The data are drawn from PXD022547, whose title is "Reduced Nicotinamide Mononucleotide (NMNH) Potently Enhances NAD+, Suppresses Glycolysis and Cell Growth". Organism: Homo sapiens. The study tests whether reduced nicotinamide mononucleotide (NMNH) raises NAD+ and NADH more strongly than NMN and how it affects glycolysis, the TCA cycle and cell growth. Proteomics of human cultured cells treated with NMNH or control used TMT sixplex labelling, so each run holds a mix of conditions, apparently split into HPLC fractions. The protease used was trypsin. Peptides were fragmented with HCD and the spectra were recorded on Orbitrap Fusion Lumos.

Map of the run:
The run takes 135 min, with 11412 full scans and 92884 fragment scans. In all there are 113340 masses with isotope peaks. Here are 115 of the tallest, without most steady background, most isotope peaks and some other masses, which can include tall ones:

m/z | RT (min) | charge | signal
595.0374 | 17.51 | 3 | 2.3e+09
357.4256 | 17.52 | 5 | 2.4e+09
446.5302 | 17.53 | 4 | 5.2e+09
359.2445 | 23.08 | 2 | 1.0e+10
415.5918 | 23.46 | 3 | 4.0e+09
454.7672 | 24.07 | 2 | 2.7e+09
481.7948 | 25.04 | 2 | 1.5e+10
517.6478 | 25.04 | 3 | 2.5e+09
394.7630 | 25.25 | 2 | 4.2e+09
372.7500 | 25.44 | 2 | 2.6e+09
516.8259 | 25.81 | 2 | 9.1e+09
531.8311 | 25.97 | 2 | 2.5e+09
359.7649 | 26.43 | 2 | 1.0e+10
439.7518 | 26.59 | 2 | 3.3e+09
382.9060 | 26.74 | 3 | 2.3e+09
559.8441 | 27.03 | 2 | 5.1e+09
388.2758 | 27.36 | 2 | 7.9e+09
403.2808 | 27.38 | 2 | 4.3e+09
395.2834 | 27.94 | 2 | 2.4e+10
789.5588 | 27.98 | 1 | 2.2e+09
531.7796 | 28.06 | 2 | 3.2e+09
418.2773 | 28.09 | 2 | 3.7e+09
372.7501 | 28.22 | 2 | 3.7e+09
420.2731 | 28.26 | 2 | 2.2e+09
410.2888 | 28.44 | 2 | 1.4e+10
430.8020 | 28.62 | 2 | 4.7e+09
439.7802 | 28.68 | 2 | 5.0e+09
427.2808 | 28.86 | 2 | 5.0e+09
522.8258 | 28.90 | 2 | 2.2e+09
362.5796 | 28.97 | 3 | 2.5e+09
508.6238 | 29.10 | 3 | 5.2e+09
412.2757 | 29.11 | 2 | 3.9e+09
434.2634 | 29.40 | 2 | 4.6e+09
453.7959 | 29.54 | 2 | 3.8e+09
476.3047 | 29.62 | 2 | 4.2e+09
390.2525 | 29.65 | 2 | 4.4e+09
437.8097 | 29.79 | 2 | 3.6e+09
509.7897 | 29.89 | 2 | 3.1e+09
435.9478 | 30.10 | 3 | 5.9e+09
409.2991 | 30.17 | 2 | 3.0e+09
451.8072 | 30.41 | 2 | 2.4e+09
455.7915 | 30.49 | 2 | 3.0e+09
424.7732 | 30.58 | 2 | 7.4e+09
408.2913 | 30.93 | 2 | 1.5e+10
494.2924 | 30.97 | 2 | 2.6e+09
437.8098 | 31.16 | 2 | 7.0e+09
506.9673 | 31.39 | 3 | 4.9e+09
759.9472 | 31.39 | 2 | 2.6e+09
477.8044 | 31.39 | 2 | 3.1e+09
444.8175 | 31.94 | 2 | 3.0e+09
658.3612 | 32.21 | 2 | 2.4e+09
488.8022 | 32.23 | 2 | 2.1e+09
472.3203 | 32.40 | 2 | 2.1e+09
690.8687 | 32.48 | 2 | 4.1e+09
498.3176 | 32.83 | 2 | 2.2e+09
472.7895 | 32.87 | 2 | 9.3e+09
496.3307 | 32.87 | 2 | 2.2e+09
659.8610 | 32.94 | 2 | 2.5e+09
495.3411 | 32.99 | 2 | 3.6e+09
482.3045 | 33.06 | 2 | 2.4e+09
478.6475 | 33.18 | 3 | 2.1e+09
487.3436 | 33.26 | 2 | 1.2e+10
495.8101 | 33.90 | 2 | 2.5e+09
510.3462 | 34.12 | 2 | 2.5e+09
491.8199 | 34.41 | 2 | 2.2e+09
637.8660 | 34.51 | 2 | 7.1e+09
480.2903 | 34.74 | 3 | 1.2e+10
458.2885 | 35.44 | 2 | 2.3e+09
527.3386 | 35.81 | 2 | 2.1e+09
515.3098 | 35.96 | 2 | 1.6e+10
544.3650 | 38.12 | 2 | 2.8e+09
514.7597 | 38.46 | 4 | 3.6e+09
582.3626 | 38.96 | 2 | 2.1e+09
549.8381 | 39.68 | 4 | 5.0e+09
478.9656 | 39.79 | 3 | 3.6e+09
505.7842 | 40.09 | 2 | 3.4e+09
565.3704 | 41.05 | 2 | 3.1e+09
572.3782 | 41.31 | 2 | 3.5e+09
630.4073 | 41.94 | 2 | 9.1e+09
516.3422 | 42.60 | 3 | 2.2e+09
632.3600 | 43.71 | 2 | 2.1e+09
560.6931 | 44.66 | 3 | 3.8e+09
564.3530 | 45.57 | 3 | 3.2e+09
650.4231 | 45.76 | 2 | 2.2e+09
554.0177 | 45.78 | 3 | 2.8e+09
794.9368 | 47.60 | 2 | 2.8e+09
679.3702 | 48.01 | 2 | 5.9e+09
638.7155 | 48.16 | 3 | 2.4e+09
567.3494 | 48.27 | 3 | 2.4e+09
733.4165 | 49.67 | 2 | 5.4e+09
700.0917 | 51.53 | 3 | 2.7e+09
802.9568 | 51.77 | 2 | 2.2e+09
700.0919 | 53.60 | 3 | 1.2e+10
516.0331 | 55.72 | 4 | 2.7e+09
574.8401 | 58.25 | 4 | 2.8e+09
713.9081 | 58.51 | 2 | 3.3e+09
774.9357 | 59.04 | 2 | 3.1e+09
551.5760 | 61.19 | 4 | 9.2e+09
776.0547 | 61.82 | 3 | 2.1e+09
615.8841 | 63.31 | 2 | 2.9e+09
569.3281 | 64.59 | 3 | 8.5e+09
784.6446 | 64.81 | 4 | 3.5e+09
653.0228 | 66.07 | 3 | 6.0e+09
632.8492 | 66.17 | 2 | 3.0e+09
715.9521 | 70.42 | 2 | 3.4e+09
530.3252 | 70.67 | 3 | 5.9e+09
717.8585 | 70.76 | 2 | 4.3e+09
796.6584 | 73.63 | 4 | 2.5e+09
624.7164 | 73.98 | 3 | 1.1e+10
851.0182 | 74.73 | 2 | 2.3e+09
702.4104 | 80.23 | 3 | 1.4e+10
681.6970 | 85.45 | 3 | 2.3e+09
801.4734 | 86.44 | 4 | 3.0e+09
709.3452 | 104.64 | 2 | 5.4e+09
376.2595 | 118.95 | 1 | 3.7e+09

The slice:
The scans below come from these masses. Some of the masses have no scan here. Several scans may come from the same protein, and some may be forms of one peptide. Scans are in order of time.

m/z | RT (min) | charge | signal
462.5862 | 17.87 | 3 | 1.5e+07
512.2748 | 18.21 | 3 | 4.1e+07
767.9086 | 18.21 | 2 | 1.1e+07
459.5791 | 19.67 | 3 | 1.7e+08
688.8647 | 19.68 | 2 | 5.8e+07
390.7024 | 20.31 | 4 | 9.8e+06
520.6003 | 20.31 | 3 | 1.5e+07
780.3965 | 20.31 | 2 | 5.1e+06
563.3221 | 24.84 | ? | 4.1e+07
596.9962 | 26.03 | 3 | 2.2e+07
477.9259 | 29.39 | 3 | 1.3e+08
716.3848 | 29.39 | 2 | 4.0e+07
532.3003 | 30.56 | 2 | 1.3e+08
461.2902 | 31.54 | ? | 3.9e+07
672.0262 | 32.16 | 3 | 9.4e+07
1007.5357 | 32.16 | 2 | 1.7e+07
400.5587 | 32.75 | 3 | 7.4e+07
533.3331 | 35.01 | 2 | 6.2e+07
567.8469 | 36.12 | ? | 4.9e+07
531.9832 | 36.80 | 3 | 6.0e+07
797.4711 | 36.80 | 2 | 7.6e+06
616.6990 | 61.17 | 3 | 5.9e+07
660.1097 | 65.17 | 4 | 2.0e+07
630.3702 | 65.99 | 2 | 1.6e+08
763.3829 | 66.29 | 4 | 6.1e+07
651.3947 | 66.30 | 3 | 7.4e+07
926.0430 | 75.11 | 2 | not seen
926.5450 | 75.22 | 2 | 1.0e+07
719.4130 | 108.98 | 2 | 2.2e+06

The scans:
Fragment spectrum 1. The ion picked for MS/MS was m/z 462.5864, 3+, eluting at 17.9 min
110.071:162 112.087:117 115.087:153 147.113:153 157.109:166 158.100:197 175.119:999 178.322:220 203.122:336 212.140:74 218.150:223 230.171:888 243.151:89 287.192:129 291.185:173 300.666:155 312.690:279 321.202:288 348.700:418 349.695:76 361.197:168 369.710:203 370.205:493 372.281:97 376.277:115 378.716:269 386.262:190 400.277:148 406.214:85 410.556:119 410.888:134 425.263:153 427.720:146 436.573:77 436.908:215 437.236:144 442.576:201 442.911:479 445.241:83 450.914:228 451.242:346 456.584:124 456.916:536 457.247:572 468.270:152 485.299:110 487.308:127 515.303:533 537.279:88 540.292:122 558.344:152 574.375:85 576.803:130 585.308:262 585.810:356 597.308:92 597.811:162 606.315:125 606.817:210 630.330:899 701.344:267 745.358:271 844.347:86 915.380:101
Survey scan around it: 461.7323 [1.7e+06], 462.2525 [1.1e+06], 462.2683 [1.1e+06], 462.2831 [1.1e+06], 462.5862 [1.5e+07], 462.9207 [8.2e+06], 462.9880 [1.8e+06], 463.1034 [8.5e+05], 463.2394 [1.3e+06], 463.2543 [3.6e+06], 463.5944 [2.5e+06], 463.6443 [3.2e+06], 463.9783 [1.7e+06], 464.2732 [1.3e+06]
Peak identities:
* 175.12 = y1+
* 485.30 = y4+
* 243.15 = y4++
* 321.20 = y5++
* 378.72 = y6++
* 287.19 = b1+
* 400.28 = b2+
* 515.30 = b3+
* 630.33 = b4+
* 745.36 = b5+
* 157.11 = y1-H2O+
* 468.27 = y4-NH3+
* 312.69 = y5-NH3++
* 369.71 = y6-H2O++
* 370.21 = y6-NH3++
* 427.72 = y7-NH3++
* 597.81 = b9-NH3++
* 372.28 = a2+
* 487.31 = a3+
* 456.58 = precursor-H2O+++
* 456.92 = precursor-NH3+++
* 112.09 = imm(R-NH3)
* 230.17 = intact tag
* 457.25 = precursor-NH3+++ M+1
Likeliest peptide: [TMT6plex]-GLDDDRGPRR [confident]
Source protein: Eukaryotic translation initiation factor 3 subunit A (EIF3A, Q14152)

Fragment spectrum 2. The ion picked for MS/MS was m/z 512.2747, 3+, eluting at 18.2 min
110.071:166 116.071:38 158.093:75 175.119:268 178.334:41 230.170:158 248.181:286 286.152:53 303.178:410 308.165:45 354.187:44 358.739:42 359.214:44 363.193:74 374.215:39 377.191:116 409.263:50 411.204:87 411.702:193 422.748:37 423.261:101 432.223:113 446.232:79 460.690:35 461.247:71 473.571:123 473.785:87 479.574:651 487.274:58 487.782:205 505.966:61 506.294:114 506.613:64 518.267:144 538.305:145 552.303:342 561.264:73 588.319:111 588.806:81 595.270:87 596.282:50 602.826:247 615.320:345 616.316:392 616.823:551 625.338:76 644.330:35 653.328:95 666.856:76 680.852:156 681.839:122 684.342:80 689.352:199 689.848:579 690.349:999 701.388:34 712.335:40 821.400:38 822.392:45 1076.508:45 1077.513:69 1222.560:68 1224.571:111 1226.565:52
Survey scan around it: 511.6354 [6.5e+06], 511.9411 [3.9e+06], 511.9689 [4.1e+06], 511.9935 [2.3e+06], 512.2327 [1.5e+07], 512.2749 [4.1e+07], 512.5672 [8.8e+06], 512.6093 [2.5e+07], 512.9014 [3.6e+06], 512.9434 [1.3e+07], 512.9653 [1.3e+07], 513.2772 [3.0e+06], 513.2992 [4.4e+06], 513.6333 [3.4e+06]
Peak identities:
* 175.12 = y1+
* 303.18 = y2+
* 432.22 = y3+
* 561.26 = y4+
* 588.81 = y7++
* 359.21 = b1+
* 358.74 = b2++
* 423.26 = b3++
* 487.78 = b4++
* 552.30 = b5++
* 616.82 = b6++
* 680.85 = b7++
* 158.09 = y1-NH3+
* 286.15 = y2-NH3+
* 230.17 = intact tag
Likeliest peptide: [TMT6plex]-EK[TMT6plex]EEEEQR [confident]
Source protein: Eukaryotic translation initiation factor 3 subunit A (EIF3A, Q14152)

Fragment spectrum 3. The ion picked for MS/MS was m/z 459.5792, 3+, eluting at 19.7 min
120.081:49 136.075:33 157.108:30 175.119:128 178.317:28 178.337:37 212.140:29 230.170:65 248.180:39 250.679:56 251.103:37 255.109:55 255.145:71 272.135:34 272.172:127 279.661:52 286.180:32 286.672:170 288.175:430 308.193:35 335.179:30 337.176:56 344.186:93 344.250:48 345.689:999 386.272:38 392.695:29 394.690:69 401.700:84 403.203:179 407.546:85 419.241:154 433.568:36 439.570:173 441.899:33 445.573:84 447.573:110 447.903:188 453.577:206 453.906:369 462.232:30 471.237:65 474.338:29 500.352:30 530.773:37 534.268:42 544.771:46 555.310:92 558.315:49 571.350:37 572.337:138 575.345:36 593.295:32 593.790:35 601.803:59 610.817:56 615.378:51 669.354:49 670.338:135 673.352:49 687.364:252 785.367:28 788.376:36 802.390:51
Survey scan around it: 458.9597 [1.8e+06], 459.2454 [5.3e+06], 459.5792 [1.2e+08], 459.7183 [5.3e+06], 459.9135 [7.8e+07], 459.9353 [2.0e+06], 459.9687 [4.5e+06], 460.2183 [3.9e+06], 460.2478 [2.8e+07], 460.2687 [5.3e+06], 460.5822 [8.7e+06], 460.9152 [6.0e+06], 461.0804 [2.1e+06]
Peak identities:
* 175.12 = y1+
* 272.17 = y2+
* 419.24 = y3+
* 575.35 = y4+
* 288.18 = y4++
* 345.69 = y5++
* 403.20 = y6++
* 386.27 = b1+
* 572.34 = b3+
* 286.67 = b3++
* 687.36 = b4+
* 344.19 = b4++
* 802.39 = b5+
* 401.70 = b5++
* 157.11 = y1-H2O+
* 255.15 = y2-NH3+
* 558.32 = y4-NH3+
* 279.66 = y4-NH3++
* 337.18 = y5-NH3++
* 788.38 = y6-NH3+
* 394.69 = y6-NH3++
* 555.31 = b3-NH3+
* 669.35 = b4-H2O+
* 670.34 = b4-NH3+
* 335.18 = b4-H2O++
* 785.37 = b5-NH3+
* 392.70 = b5-H2O++
* 471.24 = b6-NH3++
* 544.77 = b7-NH3++
* 593.30 = b8-NH3++
* 453.58 = precursor-H2O+++
* 453.91 = precursor-NH3+++
* 272.14 = int DR
* 120.08 = imm(F)
* 230.17 = intact tag
Likeliest peptide: [TMT6plex]-RADDDRFPR [confident]
Source protein: Eukaryotic translation initiation factor 3 subunit A (EIF3A, Q14152)

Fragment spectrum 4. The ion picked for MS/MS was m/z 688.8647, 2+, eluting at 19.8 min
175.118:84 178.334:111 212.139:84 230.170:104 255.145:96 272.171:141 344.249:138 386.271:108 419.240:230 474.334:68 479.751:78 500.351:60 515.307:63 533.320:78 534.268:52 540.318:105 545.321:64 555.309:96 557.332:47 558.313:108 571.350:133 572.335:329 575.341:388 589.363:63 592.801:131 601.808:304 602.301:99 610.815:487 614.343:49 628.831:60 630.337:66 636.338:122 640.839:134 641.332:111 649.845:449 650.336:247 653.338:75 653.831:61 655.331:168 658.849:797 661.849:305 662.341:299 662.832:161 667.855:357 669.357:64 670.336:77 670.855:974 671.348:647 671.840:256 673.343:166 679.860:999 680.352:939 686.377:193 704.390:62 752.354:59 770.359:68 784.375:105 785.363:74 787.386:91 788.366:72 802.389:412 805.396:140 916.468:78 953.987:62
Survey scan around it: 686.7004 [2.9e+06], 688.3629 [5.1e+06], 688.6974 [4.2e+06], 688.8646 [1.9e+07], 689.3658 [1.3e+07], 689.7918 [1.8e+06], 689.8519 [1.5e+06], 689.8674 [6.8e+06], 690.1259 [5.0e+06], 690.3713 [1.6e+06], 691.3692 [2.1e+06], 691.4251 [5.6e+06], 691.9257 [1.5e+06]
Same neutral mass as scan 3, in a different charge state and at about the same time. The peaks in common include that scan's b1+, b3+, b5+, y1+, y2+, y3+ and y4+.
Peak identities:
* 175.12 = y1+
* 272.17 = y2+
* 419.24 = y3+
* 575.34 = y4+
* 805.40 = y6+
* 386.27 = b1+
* 572.34 = b3+
* 802.39 = b5+
* 479.75 = b6++
* 601.81 = b8++
* 255.15 = y2-NH3+
* 557.33 = y4-H2O+
* 558.31 = y4-NH3+
* 673.34 = y5-NH3+
* 787.39 = y6-H2O+
* 788.37 = y6-NH3+
* 555.31 = b3-NH3+
* 669.36 = b4-H2O+
* 670.34 = b4-NH3+
* 784.38 = b5-H2O+
* 785.36 = b5-NH3+
* 592.80 = b8-H2O++
* 679.86 = precursor-H2O++
* 680.35 = precursor-NH3++
* 230.17 = intact tag
Likeliest peptide: [TMT6plex]-RADDDRFPR [confident]
Source protein: Eukaryotic translation initiation factor 3 subunit A (EIF3A, Q14152)

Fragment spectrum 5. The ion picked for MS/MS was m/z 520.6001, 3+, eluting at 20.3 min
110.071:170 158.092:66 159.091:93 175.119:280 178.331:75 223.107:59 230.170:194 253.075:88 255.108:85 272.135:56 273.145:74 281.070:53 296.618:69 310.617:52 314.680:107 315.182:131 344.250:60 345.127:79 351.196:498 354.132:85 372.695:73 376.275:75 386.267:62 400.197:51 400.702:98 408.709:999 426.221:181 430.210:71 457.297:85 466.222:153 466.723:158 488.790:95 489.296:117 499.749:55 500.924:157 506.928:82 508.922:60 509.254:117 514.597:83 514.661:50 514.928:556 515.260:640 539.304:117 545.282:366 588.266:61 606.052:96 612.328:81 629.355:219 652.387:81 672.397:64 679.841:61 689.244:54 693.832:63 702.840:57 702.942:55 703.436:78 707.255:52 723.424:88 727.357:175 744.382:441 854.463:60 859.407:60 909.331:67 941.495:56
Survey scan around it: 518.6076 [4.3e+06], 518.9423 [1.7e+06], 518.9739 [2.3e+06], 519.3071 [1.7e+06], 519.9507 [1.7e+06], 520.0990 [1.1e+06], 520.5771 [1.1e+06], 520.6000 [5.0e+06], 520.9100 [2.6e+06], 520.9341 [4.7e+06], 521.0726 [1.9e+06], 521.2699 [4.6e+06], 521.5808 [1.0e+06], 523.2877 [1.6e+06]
Peak identities:
* 175.12 = y1+
* 545.28 = y4+
* 273.15 = y4++
* 351.20 = y5++
* 408.71 = y6++
* 466.22 = y7++
* 386.27 = b1+
* 629.36 = b4+
* 315.18 = b4++
* 744.38 = b5+
* 372.70 = b5++
* 859.41 = b6+
* 430.21 = b6++
* 158.09 = y1-NH3+
* 400.20 = y6-NH3++
* 612.33 = b4-NH3+
* 727.36 = b5-NH3+
* 499.75 = b7-NH3++
* 514.60 = precursor-H2O+++
* 514.93 = precursor-NH3+++
* 272.14 = int DR
* 159.09 = imm(W)
* 230.17 = intact tag
* 466.72 = y7++ M+1
* 515.26 = precursor-NH3+++ M+1
Likeliest peptide: [TMT6plex]-RGADDDRPSWR [confident]
Source protein: Eukaryotic translation initiation factor 3 subunit A (EIF3A, Q14152)

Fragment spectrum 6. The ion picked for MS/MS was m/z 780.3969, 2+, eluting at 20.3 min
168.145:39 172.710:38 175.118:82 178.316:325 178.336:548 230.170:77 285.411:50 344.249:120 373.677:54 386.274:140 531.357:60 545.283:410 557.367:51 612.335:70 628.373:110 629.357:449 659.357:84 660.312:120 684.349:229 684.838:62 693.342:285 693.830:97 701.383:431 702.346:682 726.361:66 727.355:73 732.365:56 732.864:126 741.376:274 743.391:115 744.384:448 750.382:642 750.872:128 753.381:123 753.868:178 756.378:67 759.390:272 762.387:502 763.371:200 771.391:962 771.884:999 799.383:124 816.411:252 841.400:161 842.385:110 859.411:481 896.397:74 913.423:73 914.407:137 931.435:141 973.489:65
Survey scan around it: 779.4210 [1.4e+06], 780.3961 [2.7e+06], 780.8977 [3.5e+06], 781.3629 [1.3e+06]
The same neutral mass as scan 5, in a different charge state and at about the same time. Shared peaks include that scan's b1+, b4+, b5+, b6+, y1+ and y4+.
Peak identities:
* 175.12 = y1+
* 545.28 = y4+
* 701.38 = y5+
* 816.41 = y6+
* 931.44 = y7+
* 386.27 = b1+
* 629.36 = b4+
* 744.38 = b5+
* 859.41 = b6+
* 693.34 = b10++
* 799.38 = y6-NH3+
* 913.42 = y7-H2O+
* 914.41 = y7-NH3+
* 612.34 = b4-NH3+
* 727.36 = b5-NH3+
* 841.40 = b6-H2O+
* 842.39 = b6-NH3+
* 771.39 = precursor-H2O++
* 771.88 = precursor-NH3++
* 230.17 = intact tag
Likeliest peptide: [TMT6plex]-RGADDDRPSWR [confident]
Source protein: Eukaryotic translation initiation factor 3 subunit A (EIF3A, Q14152)

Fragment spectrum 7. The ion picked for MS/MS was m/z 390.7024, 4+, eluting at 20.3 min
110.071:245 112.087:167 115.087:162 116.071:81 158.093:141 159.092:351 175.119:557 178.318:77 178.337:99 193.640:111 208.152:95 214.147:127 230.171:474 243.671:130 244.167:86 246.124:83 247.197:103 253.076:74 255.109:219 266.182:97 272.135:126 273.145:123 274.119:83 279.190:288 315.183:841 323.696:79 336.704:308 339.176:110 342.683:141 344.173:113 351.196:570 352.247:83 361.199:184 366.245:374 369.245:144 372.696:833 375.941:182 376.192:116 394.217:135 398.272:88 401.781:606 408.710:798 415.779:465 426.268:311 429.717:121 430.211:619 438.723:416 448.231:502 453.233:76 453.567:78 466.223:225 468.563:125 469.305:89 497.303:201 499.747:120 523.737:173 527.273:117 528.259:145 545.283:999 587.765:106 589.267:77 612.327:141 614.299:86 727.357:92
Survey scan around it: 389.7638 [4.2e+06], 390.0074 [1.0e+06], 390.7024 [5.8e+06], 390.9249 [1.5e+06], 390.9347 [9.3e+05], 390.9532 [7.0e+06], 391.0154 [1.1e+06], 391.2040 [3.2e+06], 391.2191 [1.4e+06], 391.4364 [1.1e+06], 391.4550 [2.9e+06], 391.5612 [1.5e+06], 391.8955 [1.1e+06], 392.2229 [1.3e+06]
Same neutral mass as scan 5, at another charge and at about the same time. Shared peaks include scan 5's b5++, b6++, y1+, y4+, y4++, y5++, y6++ and y7++.
Peak identities:
* 175.12 = y1+
* 361.20 = y2+
* 448.23 = y3+
* 545.28 = y4+
* 273.15 = y4++
* 351.20 = y5++
* 408.71 = y6++
* 466.22 = y7++
* 523.74 = y8++
* 587.77 = y10++
* 193.64 = b1++
* 315.18 = b4++
* 372.70 = b5++
* 430.21 = b6++
* 339.18 = b7+++
* 158.09 = y1-NH3+
* 344.17 = y2-NH3+
* 527.27 = y4-H2O+
* 528.26 = y4-NH3+
* 342.68 = y5-NH3++
* 426.27 = b2-NH3+
* 497.30 = b3-NH3+
* 612.33 = b4-NH3+
* 727.36 = b5-NH3+
* 499.75 = b7-NH3++
* 246.12 = int SW-CO
* 272.14 = int DR
* 274.12 = int SW
* 112.09 = imm(R-NH3)
* 159.09 = imm(W)
* 230.17 = intact tag
Likeliest peptide: [TMT6plex]-RGADDDRPSWR [confident]
Source protein: Eukaryotic translation initiation factor 3 subunit A (EIF3A, Q14152)

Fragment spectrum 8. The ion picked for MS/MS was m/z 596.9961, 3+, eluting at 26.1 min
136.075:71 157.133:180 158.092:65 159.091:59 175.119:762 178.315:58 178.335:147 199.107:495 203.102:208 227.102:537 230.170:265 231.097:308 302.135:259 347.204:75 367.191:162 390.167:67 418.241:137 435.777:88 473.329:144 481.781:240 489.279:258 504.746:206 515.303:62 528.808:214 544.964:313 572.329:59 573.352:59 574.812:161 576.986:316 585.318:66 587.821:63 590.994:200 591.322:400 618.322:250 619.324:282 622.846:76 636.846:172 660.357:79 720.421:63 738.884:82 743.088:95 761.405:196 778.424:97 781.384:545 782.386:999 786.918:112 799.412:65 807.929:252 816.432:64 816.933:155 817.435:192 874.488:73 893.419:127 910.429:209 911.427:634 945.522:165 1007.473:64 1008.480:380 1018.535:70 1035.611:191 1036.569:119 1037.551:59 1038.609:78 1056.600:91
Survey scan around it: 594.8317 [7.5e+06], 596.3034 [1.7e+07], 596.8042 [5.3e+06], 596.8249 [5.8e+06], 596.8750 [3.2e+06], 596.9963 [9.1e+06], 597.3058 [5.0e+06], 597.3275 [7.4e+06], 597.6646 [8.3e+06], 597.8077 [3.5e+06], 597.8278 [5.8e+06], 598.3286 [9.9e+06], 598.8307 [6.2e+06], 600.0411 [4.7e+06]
Peak identities:
* 175.12 = y1+
* 367.19 = y5++
* 435.78 = b4++
* 1056.60 = b6+
* 528.81 = b6++
* 572.33 = b7++
* 636.85 = b8++
* 807.93 = b10++
* 158.09 = y1-NH3+
* 1038.61 = b6-H2O+
* 590.99 = precursor-H2O+++
* 591.32 = precursor-NH3+++
* 159.09 = imm(W)
* 230.17 = intact tag
Likeliest peptide: [TMT6plex]-K[TMT6plex]GPEADSEWRR [confident]
Source protein: Eukaryotic translation initiation factor 3 subunit A (EIF3A, Q14152)

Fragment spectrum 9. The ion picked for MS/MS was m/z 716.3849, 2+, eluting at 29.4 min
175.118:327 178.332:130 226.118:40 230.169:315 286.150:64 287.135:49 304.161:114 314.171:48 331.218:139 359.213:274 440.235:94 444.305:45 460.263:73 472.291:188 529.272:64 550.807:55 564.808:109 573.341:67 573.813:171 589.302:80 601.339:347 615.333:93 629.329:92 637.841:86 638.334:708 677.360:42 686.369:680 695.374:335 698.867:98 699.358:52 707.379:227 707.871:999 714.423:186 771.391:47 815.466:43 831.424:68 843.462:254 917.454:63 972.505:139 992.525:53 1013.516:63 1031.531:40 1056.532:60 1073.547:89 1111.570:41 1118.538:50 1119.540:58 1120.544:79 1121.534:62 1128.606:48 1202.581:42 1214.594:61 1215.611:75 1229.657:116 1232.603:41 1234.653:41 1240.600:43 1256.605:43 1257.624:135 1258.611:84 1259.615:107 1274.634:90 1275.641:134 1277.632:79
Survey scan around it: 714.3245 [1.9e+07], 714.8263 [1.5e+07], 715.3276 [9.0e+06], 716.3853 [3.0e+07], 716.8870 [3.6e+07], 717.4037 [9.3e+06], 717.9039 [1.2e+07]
Peak identities:
* 175.12 = y1+
* 304.16 = y2+
* 460.26 = y3+
* 589.30 = y4+
* 831.42 = y6+
* 1073.55 = y8+
* 359.21 = b1+
* 472.29 = b2+
* 601.34 = b3+
* 714.42 = b4+
* 843.46 = b5+
* 972.51 = b6+
* 1128.61 = b7+
* 564.81 = b7++
* 629.33 = b8++
* 286.15 = y2-H2O+
* 287.14 = y2-NH3+
* 1056.53 = y8-NH3+
* 1111.57 = b7-NH3+
* 331.22 = a1+
* 444.31 = a2+
* 573.34 = a3+
* 815.47 = a5+
* 707.38 = precursor-H2O++
* 707.87 = precursor-NH3++
* 230.17 = intact tag
Likeliest peptide: [TMT6plex]-ELEIEERER [confident]
Source protein: Eukaryotic translation initiation factor 3 subunit A (EIF3A, Q14152)

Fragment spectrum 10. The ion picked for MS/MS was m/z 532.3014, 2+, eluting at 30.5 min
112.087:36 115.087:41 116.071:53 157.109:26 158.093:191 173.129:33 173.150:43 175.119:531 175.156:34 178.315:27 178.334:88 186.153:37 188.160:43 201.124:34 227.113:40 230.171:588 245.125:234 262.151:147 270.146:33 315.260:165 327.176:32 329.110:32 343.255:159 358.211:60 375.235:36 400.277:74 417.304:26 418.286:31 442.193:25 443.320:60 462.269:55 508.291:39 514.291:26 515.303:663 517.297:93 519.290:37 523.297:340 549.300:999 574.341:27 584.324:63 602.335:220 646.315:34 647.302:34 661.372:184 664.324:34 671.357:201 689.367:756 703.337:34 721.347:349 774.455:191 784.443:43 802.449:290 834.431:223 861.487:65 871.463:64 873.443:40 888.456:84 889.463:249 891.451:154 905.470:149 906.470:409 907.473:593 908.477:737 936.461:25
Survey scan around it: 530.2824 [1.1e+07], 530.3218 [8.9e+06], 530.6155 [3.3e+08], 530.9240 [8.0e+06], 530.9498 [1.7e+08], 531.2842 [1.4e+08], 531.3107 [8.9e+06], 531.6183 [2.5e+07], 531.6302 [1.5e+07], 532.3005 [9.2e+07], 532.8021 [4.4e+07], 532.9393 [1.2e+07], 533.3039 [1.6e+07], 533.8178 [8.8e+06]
Peak identities:
* 175.12 = y1+
* 262.15 = y2+
* 375.24 = y3+
* 462.27 = y4+
* 549.30 = y5+
* 664.32 = y6+
* 721.35 = y7+
* 343.26 = b1+
* 400.28 = b2+
* 515.30 = b3+
* 602.34 = b4+
* 689.37 = b5+
* 802.45 = b6+
* 157.11 = y1-H2O+
* 158.09 = y1-NH3+
* 245.13 = y2-NH3+
* 358.21 = y3-NH3+
* 646.32 = y6-H2O+
* 647.30 = y6-NH3+
* 703.34 = y7-H2O+
* 584.32 = b4-H2O+
* 671.36 = b5-H2O+
* 784.44 = b6-H2O+
* 315.26 = a1+
* 574.34 = a4+
* 661.37 = a5+
* 774.46 = a6+
* 523.30 = precursor-H2O++
* 173.13 = int SL-CO
* 201.12 = int SL
* 112.09 = imm(R-NH3)
* 230.17 = intact tag
Likeliest peptide: [TMT6plex]-LGDSSLSR [confident]
Source protein: Eukaryotic translation initiation factor 3 subunit A (EIF3A, Q14152)

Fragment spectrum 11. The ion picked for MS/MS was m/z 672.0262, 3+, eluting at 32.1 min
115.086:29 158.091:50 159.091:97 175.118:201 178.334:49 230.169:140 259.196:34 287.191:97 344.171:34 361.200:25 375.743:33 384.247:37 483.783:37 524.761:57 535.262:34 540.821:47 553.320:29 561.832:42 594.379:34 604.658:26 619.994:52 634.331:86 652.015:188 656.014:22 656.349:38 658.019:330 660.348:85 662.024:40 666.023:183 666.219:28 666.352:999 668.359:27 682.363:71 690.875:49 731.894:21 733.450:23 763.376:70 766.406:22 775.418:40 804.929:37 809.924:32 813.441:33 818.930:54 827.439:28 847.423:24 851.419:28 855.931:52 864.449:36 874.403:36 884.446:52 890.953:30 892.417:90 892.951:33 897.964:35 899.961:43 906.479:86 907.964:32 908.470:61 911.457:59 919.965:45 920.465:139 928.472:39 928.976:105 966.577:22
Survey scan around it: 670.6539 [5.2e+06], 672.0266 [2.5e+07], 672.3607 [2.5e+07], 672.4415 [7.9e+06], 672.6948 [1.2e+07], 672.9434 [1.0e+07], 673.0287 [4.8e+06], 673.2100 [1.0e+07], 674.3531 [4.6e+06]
Peak identities:
* 175.12 = y1+
* 361.20 = y2+
* 535.26 = y4+
* 634.33 = y5+
* 763.38 = y6+
* 892.42 = y7+
* 524.76 = y8++
* 864.45 = y14++
* 287.19 = b1+
* 384.25 = b2+
* 594.38 = b4+
* 375.74 = b5++
* 483.78 = b7++
* 561.83 = b8++
* 690.88 = b10++
* 827.44 = b13++
* 920.47 = b14++
* 158.09 = y1-NH3+
* 344.17 = y2-NH3+
* 874.40 = y7-H2O+
* 855.93 = y14-NH3++
* 733.45 = b5-NH3+
* 553.32 = b8-NH3++
* 682.36 = b10-NH3++
* 731.89 = b11-NH3++
* 775.42 = b12-NH3++
* 818.93 = b13-NH3++
* 259.20 = a1+
* 666.02 = precursor-H2O+++
* 666.35 = precursor-NH3+++
* 159.09 = imm(W)
* 230.17 = intact tag
Likeliest peptide: [TMT6plex]-GPPLRSEREEVSSWR [confident]
Source protein: Eukaryotic translation initiation factor 3 subunit A (EIF3A, Q14152)

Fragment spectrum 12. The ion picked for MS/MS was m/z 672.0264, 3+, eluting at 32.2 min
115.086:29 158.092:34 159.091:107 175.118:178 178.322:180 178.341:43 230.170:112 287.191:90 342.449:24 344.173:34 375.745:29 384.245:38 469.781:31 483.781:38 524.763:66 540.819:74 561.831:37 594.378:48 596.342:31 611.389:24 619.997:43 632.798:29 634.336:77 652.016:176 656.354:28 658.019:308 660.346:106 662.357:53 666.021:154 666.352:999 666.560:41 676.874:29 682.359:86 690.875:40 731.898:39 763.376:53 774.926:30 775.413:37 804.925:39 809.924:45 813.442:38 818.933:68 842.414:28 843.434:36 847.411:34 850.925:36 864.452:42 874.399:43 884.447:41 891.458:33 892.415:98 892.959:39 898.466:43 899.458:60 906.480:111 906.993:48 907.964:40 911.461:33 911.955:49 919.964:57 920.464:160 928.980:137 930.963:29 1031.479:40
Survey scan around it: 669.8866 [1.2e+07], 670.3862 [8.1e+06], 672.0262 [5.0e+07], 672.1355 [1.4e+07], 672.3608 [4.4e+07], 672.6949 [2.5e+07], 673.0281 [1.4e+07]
The same precursor as scan 11 and at about the same time. Shared peaks include that scan's b8++, b10++, y1+, y5+, y6+, y7+, y8++ and y14++.
Peak identities:
* 175.12 = y1+
* 634.34 = y5+
* 763.38 = y6+
* 892.42 = y7+
* 524.76 = y8++
* 632.80 = y10++
* 864.45 = y14++
* 287.19 = b1+
* 384.25 = b2+
* 594.38 = b4+
* 375.75 = b5++
* 483.78 = b7++
* 561.83 = b8++
* 690.88 = b10++
* 158.09 = y1-NH3+
* 344.17 = y2-NH3+
* 874.40 = y7-H2O+
* 1031.48 = y8-NH3+
* 682.36 = b10-NH3++
* 731.90 = b11-NH3++
* 774.93 = b12-H2O++
* 775.41 = b12-NH3++
* 818.93 = b13-NH3++
* 911.46 = b14-H2O++
* 911.96 = b14-NH3++
* 666.02 = precursor-H2O+++
* 666.35 = precursor-NH3+++
* 159.09 = imm(W)
* 230.17 = intact tag
Likeliest peptide: [TMT6plex]-GPPLRSEREEVSSWR [confident]
Source protein: Eukaryotic translation initiation factor 3 subunit A (EIF3A, Q14152)

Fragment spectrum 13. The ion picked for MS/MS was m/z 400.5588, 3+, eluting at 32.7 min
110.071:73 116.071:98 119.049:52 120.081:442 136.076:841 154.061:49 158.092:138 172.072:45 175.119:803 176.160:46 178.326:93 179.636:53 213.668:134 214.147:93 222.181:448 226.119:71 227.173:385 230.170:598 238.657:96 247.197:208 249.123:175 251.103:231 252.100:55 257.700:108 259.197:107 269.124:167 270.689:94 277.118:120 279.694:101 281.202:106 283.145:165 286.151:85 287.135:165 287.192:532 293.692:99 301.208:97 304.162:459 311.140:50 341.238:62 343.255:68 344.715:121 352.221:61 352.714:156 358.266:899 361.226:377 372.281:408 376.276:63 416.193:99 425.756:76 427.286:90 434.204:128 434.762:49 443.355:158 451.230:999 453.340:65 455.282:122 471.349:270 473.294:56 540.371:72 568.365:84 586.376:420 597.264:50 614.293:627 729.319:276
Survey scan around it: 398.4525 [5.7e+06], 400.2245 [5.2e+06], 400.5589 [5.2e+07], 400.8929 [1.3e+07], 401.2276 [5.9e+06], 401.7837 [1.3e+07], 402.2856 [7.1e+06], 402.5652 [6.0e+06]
Peak identities:
* 175.12 = y1+
* 304.16 = y2+
* 451.23 = y3+
* 226.12 = y3++
* 614.29 = y4+
* 729.32 = y5+
* 358.27 = b1+
* 179.64 = b1++
* 471.35 = b2+
* 586.38 = b3+
* 293.69 = b3++
* 158.09 = y1-NH3+
* 286.15 = y2-H2O+
* 287.14 = y2-NH3+
* 434.20 = y3-NH3+
* 597.26 = y4-NH3+
* 453.34 = b2-H2O+
* 227.17 = b2-H2O++
* 568.37 = b3-H2O+
* 443.36 = a2+
* 249.12 = int FE-CO
* 277.12 = int FE
* 283.15 = int YF-CO
* 311.14 = int YF
* 120.08 = imm(F)
* 136.08 = imm(Y)
* 230.17 = intact tag
Likeliest peptide: [TMT6plex]-KIDYFER [likely]; alternatively K[TMT6plex]IDYFER [unlikely]
Source protein: Eukaryotic translation initiation factor 3 subunit A (EIF3A, Q14152), if the peptide is right

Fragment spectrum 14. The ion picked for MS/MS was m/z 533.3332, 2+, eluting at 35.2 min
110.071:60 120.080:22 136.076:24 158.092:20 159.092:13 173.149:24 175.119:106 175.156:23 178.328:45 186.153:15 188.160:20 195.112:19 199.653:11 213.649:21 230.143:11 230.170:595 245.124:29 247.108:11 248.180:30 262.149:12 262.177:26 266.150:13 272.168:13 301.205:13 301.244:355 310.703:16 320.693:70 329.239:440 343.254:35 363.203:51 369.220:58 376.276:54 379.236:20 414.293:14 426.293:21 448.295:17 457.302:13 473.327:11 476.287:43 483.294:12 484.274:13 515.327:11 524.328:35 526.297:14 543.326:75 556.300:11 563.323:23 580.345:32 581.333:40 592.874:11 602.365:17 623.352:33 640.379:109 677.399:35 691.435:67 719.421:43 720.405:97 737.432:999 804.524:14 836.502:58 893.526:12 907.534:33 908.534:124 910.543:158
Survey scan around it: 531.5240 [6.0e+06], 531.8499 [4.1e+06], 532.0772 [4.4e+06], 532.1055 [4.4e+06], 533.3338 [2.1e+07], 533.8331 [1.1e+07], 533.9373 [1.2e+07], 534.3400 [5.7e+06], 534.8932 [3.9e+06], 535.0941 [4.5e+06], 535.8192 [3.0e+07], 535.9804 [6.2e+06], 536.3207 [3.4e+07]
Peak identities:
* 175.12 = y1+
* 262.15 = y2+
* 543.33 = y5+
* 272.17 = y5++
* 640.38 = y6+
* 320.69 = y6++
* 737.43 = y7+
* 369.22 = y7++
* 329.24 = b1+
* 426.29 = b2+
* 691.44 = b5+
* 804.52 = b6+
* 158.09 = y1-NH3+
* 245.12 = y2-NH3+
* 526.30 = y5-NH3+
* 623.35 = y6-NH3+
* 719.42 = y7-H2O+
* 720.41 = y7-NH3+
* 301.24 = a1+
* 524.33 = precursor-H2O++
* 195.11 = int PP
* 266.15 = int PPA
* 363.20 = int PPPA
* 379.24 = int PPAL
* 476.29 = int PPPAL
* 563.32 = int PPPALS
* 230.17 = intact tag
Likeliest peptide: [TMT6plex]-VPPPALSR [confident]
Source protein: Eukaryotic translation initiation factor 3 subunit A (EIF3A, Q14152)

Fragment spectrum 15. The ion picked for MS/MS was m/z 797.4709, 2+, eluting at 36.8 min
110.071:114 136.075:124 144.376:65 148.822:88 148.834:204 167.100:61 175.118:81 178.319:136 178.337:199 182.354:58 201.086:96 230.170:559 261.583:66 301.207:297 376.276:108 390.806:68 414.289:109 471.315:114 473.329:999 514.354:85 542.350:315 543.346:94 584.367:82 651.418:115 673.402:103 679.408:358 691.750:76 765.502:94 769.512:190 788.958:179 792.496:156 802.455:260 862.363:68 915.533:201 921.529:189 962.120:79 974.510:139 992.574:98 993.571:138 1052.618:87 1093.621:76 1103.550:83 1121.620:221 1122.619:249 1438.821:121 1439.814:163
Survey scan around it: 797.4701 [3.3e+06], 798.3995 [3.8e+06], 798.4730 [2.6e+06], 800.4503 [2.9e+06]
Peak identities:
* 376.28 = y1+
* 473.33 = y2+
* 673.40 = y4+
* 802.46 = y5+
* 915.53 = y6+
* 301.21 = b1+
* 414.29 = b2+
* 471.32 = b3+
* 542.35 = b4+
* 679.41 = b5+
* 792.50 = b6+
* 921.53 = b7+
* 992.57 = b8+
* 1121.62 = b9+
* 584.37 = y3-H2O+
* 514.35 = a4+
* 651.42 = a5+
* 1093.62 = a9+
* 788.96 = precursor-NH3++
* 201.09 = int EA
* 110.07 = imm(H)
* 230.17 = intact tag
* 1122.62 = b9+ M+1
Likeliest peptide: [TMT6plex]-ALGAHLEAEPK[TMT6plex] [confident]
Source protein: Gamma-taxilin (TXLNG, Q9NUQ3)

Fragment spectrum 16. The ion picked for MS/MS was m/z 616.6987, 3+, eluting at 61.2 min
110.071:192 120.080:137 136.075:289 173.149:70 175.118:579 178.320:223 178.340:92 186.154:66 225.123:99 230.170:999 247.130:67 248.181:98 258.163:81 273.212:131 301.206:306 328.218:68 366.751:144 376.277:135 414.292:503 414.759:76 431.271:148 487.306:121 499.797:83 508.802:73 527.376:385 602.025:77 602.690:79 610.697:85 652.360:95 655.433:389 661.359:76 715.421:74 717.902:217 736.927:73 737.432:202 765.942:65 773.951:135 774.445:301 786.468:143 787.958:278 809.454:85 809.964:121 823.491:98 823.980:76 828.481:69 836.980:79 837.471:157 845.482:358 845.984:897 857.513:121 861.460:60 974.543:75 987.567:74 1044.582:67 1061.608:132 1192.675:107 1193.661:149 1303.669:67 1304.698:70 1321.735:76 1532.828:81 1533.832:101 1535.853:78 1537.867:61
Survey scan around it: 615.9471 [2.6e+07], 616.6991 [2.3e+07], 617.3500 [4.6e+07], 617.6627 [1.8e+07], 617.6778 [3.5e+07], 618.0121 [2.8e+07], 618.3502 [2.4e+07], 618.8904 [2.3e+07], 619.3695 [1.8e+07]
Peak identities:
* 175.12 = y1+
* 366.75 = y4++
* 431.27 = y5++
* 1061.61 = y7+
* 1192.68 = y8+
* 773.95 = y11++
* 301.21 = b1+
* 414.29 = b2+
* 527.38 = b3+
* 655.43 = b4+
* 786.47 = b5+
* 857.51 = b6+
* 736.93 = b9++
* 836.98 = b11++
* 1044.58 = y7-NH3+
* 1303.67 = y9-NH3+
* 652.36 = y9-NH3++
* 828.48 = b11-NH3++
* 273.21 = a1+
* 610.70 = precursor-NH3+++
* 230.17 = intact tag
* 737.43 = b9++ M+1
* 774.45 = y11++ M+1
Likeliest peptide: [TMT6plex]-ALLQMAEEK[TMT6plex]TVR selected as M+1 [confident]
Source protein: Gamma-taxilin (TXLNG, Q9NUQ3)

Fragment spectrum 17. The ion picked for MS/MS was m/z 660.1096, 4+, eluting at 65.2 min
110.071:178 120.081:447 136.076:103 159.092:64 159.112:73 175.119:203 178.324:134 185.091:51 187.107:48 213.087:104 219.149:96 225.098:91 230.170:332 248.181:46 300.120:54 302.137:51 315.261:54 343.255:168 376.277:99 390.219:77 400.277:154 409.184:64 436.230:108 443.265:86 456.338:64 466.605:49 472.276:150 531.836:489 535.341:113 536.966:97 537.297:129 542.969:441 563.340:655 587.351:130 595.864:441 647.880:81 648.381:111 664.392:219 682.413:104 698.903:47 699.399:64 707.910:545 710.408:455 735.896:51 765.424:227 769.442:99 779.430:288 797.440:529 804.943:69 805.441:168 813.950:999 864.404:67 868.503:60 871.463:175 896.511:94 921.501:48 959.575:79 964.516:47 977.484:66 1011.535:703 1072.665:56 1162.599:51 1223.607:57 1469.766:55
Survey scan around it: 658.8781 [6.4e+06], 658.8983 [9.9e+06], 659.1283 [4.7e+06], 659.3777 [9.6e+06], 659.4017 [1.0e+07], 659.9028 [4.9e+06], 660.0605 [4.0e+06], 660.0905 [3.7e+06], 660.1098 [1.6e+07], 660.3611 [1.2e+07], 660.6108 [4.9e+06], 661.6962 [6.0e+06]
Peak identities:
* 175.12 = y1+
* 436.23 = y3+
* 648.38 = y5+
* 531.84 = y7++
* 595.86 = y8++
* 664.39 = y9++
* 443.27 = y9+++
* 707.91 = y10++
* 472.28 = y10+++
* 765.42 = y11++
* 813.95 = y12++
* 542.97 = y12+++
* 871.46 = y13++
* 964.52 = y15++
* 343.26 = b1+
* 400.28 = b2+
* 563.34 = b3+
* 710.41 = b4+
* 797.44 = b5+
* 896.51 = b6+
* 1011.54 = b7+
* 1223.61 = b9+
* 587.35 = y8-NH3++
* 698.90 = y10-H2O++
* 699.40 = y10-NH3++
* 804.94 = y12-H2O++
* 805.44 = y12-NH3++
* 779.43 = b5-H2O+
* 315.26 = a1+
* 535.34 = a3+
* 682.41 = a4+
* 769.44 = a5+
* 159.11 = int SV-CO
* 185.09 = int DP-CO
* 187.11 = int SV
* 213.09 = int DP
* 225.10 = int SH
* 300.12 = int PDS
* 302.14 = int SVD
* 110.07 = imm(H)
* 120.08 = imm(F)
* 136.08 = imm(Y)
* 230.17 = intact tag
Likeliest peptide: [TMT6plex]-LGYFSVDPDSHQGK[TMT6plex]LVFNR [confident]
Source protein: Glutamine--tRNA ligase (QARS1, P47897)

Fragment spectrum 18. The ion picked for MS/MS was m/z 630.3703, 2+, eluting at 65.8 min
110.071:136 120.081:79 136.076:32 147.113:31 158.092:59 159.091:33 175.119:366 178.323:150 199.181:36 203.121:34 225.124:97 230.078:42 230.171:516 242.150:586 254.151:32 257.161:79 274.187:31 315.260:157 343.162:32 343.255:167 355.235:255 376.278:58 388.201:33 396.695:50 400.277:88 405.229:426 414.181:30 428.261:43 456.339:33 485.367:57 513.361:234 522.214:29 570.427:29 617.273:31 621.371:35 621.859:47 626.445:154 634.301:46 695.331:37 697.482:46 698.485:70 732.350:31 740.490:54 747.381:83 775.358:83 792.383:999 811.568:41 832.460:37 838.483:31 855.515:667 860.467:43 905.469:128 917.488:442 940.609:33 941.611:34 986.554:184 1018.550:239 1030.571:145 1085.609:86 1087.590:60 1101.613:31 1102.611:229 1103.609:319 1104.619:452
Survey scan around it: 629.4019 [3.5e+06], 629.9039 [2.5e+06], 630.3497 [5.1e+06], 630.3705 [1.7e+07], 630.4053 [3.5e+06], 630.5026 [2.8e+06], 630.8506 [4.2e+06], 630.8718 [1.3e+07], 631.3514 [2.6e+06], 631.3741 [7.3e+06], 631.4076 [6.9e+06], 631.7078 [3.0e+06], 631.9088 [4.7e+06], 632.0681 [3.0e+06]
Peak identities:
* 175.12 = y1+
* 274.19 = y2+
* 405.23 = y3+
* 634.30 = y5+
* 747.38 = y6+
* 860.47 = y7+
* 917.49 = y8+
* 343.26 = b1+
* 400.28 = b2+
* 513.36 = b3+
* 626.45 = b4+
* 740.49 = b5+
* 855.52 = b6+
* 986.55 = b7+
* 158.09 = y1-NH3+
* 257.16 = y2-NH3+
* 388.20 = y3-NH3+
* 617.27 = y5-NH3+
* 838.48 = b6-NH3+
* 315.26 = a1+
* 485.37 = a3+
* 621.37 = precursor-H2O++
* 621.86 = precursor-NH3++
* 230.08 = int ND
* 343.16 = int IND
* 230.17 = intact tag
Likeliest peptide: [TMT6plex]-IGLINDMVR [confident]
Source protein: Eukaryotic translation initiation factor 3 subunit A (EIF3A, Q14152)

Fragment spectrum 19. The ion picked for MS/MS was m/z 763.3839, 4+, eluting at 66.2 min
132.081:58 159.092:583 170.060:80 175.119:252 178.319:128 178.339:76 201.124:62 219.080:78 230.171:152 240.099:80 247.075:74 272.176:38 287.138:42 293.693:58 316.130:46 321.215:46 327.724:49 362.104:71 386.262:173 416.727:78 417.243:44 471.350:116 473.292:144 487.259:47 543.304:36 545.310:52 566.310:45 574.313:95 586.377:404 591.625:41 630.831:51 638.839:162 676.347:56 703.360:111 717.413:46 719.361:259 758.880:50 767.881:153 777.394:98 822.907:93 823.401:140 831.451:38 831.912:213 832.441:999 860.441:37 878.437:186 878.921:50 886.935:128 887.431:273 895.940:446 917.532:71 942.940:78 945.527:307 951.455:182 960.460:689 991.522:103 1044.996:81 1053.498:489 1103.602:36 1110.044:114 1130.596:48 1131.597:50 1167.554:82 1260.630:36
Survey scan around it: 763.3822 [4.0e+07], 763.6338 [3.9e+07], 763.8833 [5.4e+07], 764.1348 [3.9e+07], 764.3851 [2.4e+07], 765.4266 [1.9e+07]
Peak identities:
* 175.12 = y1+
* 417.24 = y3+
* 545.31 = y4+
* 676.35 = y5+
* 777.39 = y6+
* 878.44 = y7+
* 991.52 = y8+
* 574.31 = y9++
* 638.84 = y10++
* 703.36 = y11++
* 767.88 = y12++
* 831.91 = y13++
* 895.94 = y14++
* 960.46 = y15++
* 1053.50 = y16++
* 1110.04 = y17++
* 1167.55 = y18++
* 471.35 = b2+
* 586.38 = b3+
* 293.69 = b3++
* 717.41 = b4+
* 832.44 = b5+
* 416.73 = b5++
* 945.53 = b6+
* 1131.60 = b7+
* 566.31 = b7++
* 1260.63 = b8+
* 630.83 = b8++
* 758.88 = b10++
* 823.40 = b11++
* 287.14 = y2-NH3+
* 860.44 = y7-H2O+
* 487.26 = y8-H2O++
* 1130.60 = y9-NH3+
* 822.91 = y13-H2O++
* 886.94 = y14-H2O++
* 887.43 = y14-NH3++
* 951.46 = y15-H2O++
* 1045.00 = y16-NH3++
* 878.92 = b12-H2O++
* 917.53 = a6+
* 219.08 = int DM-CO
* 247.08 = int DM
* 316.13 = int WE
* 362.10 = int DMD
* 473.29 = int K[TMT6plex]D
* 719.36 = int K[TMT6plex]DMD
* 159.09 = imm(W)
* 230.17 = intact tag
Likeliest peptide: IK[TMT6plex]DMDLWEQQEEERITTMQLER [confident]
Source protein: Eukaryotic translation initiation factor 3 subunit A (EIF3A, Q14152)

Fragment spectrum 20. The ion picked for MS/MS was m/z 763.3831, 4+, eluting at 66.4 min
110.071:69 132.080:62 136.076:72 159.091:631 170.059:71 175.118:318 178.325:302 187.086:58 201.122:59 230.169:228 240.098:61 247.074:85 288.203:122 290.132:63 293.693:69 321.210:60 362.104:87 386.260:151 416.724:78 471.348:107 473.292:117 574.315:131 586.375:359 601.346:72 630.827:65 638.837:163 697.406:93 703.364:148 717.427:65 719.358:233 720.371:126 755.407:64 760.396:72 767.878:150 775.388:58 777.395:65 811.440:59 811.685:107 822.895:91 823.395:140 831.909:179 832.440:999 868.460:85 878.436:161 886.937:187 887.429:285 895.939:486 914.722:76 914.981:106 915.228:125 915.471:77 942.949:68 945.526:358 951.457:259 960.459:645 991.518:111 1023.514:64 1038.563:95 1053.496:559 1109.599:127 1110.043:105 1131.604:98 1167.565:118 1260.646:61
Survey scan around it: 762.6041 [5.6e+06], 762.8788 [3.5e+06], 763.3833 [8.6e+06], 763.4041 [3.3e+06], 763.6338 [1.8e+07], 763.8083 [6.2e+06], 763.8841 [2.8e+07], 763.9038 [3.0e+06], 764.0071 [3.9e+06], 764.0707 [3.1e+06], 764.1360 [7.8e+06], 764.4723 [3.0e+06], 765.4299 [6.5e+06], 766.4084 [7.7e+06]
Same precursor as scan 19 and at about the same time. Shared peaks include that scan's y11++, y12++, y13++, y14++, y15++, y16++, y17++ and y18++.
Peak identities:
* 175.12 = y1+
* 777.40 = y6+
* 878.44 = y7+
* 991.52 = y8+
* 574.32 = y9++
* 638.84 = y10++
* 703.36 = y11++
* 767.88 = y12++
* 831.91 = y13++
* 895.94 = y14++
* 960.46 = y15++
* 1053.50 = y16++
* 1110.04 = y17++
* 1167.57 = y18++
* 471.35 = b2+
* 586.38 = b3+
* 293.69 = b3++
* 832.44 = b5+
* 416.72 = b5++
* 945.53 = b6+
* 1131.60 = b7+
* 1260.65 = b8+
* 630.83 = b8++
* 823.40 = b11++
* 822.90 = y13-H2O++
* 886.94 = y14-H2O++
* 887.43 = y14-NH3++
* 951.46 = y15-H2O++
* 247.07 = int DM
* 362.10 = int DMD
* 473.29 = int K[TMT6plex]D
* 719.36 = int K[TMT6plex]DMD
* 159.09 = imm(W)
* 230.17 = intact tag
Likeliest peptide: IK[TMT6plex]DMDLWEQQEEERITTMQLER [confident]
Source protein: Eukaryotic translation initiation factor 3 subunit A (EIF3A, Q14152)

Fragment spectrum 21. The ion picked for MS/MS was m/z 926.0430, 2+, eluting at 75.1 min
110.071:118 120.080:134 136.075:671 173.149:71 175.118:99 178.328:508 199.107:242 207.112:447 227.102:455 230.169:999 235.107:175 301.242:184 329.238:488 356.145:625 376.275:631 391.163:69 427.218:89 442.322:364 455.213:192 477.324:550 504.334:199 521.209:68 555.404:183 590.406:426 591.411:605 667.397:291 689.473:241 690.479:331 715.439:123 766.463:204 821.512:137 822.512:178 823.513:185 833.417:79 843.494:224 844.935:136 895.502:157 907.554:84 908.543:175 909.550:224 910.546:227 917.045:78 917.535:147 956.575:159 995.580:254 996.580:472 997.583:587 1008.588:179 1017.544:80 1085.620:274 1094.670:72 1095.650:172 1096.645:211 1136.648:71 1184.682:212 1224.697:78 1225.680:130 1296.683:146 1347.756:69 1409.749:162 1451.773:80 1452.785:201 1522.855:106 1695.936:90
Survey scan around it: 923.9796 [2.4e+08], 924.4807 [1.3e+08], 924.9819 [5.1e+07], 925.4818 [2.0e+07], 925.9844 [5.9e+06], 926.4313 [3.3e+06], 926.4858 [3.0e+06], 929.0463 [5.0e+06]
Peak identities:
* 376.28 = y1+
* 504.33 = y2+
* 667.40 = y3+
* 766.46 = y4+
* 895.50 = y5+
* 1008.59 = y6+
* 1136.65 = y7+
* 1296.68 = y8+
* 1409.75 = y9+
* 1522.86 = y10+
* 329.24 = b1+
* 442.32 = b2+
* 555.40 = b3+
* 715.44 = b4+
* 843.49 = b5+
* 956.58 = b6+
* 1085.62 = b7+
* 1184.68 = b8+
* 1347.76 = b9+
* 301.24 = a1+
* 917.05 = precursor-H2O++
* 917.54 = precursor-NH3++
* 136.08 = imm(Y)
* 230.17 = intact tag
Likeliest peptide: [TMT6plex]-VILC[Carbamidomethyl]QLEVYQK[TMT6plex] [confident]
Source protein: BRCA1-A complex subunit RAP80 (UIMC1, Q96RL1)

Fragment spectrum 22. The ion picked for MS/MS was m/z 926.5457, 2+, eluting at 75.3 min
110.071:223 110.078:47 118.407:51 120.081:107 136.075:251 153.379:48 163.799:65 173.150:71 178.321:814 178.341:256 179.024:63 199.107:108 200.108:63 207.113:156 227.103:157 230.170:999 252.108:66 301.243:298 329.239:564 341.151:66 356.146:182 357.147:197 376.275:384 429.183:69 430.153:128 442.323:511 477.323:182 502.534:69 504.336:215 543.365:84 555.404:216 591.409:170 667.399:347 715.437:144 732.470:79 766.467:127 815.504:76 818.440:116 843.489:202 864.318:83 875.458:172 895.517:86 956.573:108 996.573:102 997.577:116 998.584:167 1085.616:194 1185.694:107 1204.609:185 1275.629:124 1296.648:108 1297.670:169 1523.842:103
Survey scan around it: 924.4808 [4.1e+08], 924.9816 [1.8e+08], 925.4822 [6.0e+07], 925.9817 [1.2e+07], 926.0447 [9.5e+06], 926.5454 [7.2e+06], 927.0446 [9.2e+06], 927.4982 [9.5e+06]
Peak identities:
* 376.28 = y1+
* 504.34 = y2+
* 667.40 = y3+
* 766.47 = y4+
* 895.52 = y5+
* 329.24 = b1+
* 442.32 = b2+
* 555.40 = b3+
* 715.44 = b4+
* 843.49 = b5+
* 956.57 = b6+
* 1085.62 = b7+
* 301.24 = a1+
* 815.50 = a5+
* 136.08 = imm(Y)
* 230.17 = intact tag
Likeliest peptide: [TMT6plex]-VILC[Carbamidomethyl]QLEVYQK[TMT6plex] selected as M+1 [confident]
Source protein: BRCA1-A complex subunit RAP80 (UIMC1, Q96RL1)

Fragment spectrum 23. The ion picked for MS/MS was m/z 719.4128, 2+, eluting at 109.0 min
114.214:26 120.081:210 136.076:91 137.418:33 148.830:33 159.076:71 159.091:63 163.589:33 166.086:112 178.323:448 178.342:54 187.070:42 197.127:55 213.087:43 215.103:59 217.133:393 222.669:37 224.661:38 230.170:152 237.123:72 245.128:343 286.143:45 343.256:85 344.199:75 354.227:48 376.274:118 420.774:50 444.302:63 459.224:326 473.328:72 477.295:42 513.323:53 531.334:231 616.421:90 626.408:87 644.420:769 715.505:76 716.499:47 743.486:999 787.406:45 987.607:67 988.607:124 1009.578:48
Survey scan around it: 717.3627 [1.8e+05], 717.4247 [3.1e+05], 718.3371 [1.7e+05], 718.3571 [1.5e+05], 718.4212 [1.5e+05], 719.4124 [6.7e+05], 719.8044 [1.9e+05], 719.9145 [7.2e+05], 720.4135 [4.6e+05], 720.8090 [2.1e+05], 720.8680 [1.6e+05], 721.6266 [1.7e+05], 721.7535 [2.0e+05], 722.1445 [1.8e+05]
Peak identities:
* 166.09 = y1+
* 237.12 = y2+
* 343.26 = b1+
* 444.30 = b2+
* 531.33 = b3+
* 644.42 = b4+
* 743.49 = b5+
* 987.61 = b7+
* 513.32 = b3-H2O+
* 626.41 = b4-H2O+
* 616.42 = a4+
* 159.08 = int DA-CO
* 187.07 = int DA
* 197.13 = int VP
* 215.10 = int VD
* 217.13 = int PF-CO
* 245.13 = int PF
* 344.20 = int VPF
* 459.22 = int PFVD
* 120.08 = imm(F)
* 230.17 = intact tag
Likeliest peptide: [TMT6plex]-LTSLVPFVDAF [confident]
Source protein: Eukaryotic translation initiation factor 3 subunit A (EIF3A, Q14152)

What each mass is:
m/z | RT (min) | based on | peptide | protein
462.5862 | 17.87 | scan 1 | [TMT6plex]-GLDDDRGPRR | EIF3A
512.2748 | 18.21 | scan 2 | [TMT6plex]-EK[TMT6plex]EEEEQR | EIF3A
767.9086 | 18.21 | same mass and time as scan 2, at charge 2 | [TMT6plex]-EK[TMT6plex]EEEEQR | EIF3A
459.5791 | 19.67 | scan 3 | [TMT6plex]-RADDDRFPR | EIF3A
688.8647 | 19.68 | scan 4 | [TMT6plex]-RADDDRFPR | EIF3A
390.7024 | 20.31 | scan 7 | [TMT6plex]-RGADDDRPSWR | EIF3A
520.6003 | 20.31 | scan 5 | [TMT6plex]-RGADDDRPSWR | EIF3A
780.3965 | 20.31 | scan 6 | [TMT6plex]-RGADDDRPSWR | EIF3A
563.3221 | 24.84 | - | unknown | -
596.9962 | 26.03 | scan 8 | [TMT6plex]-K[TMT6plex]GPEADSEWRR | EIF3A
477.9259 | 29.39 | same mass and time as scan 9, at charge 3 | [TMT6plex]-ELEIEERER | EIF3A
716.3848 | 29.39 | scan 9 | [TMT6plex]-ELEIEERER | EIF3A
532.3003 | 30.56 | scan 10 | [TMT6plex]-LGDSSLSR | EIF3A
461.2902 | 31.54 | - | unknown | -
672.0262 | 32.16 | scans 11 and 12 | [TMT6plex]-GPPLRSEREEVSSWR | EIF3A
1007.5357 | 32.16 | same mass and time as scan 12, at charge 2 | [TMT6plex]-GPPLRSEREEVSSWR | EIF3A
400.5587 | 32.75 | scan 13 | [TMT6plex]-KIDYFER (uncertain) | EIF3A, if the peptide is right
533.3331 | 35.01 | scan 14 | [TMT6plex]-VPPPALSR | EIF3A
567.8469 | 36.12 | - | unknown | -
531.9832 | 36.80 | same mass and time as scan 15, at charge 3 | [TMT6plex]-ALGAHLEAEPK[TMT6plex] | TXLNG
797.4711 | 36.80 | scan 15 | [TMT6plex]-ALGAHLEAEPK[TMT6plex] | TXLNG
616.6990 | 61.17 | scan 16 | [TMT6plex]-ALLQMAEEK[TMT6plex]TVR selected as M+1 | TXLNG
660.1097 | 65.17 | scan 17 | [TMT6plex]-LGYFSVDPDSHQGK[TMT6plex]LVFNR | QARS1
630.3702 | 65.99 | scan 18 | [TMT6plex]-IGLINDMVR | EIF3A
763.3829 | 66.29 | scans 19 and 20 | IK[TMT6plex]DMDLWEQQEEERITTMQLER | EIF3A
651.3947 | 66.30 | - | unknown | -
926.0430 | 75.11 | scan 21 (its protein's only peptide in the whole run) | [TMT6plex]-VILC[Carbamidomethyl]QLEVYQK[TMT6plex] | UIMC1 (rests on one peptide)
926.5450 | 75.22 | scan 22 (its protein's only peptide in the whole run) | [TMT6plex]-VILC[Carbamidomethyl]QLEVYQK[TMT6plex] selected as M+1 | UIMC1 (rests on one peptide)
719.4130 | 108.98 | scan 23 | [TMT6plex]-LTSLVPFVDAF | EIF3A

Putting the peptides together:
- Scans 1, 2, 3, 4, 5, 6, 7, 8, 9, 10, 11, 12, 14, 18, 19, 20 and 23: 12 peptides of Eukaryotic translation initiation factor 3 subunit A (EIF3A, Q14152). These scans cover residues 368-376, 455-465, 719-740, 809-816, 862-870, 878-885, 901-911, 980-990, 1072-1081, 1151-1159, 1297-1311 and 1330-1337 of its 1382 residues. Scan 13 may belong here too.
- Scans 15 and 16: 2 peptides of Gamma-taxilin (TXLNG, Q9NUQ3). These scans cover residues 409-420 and 496-506 of its 528 residues.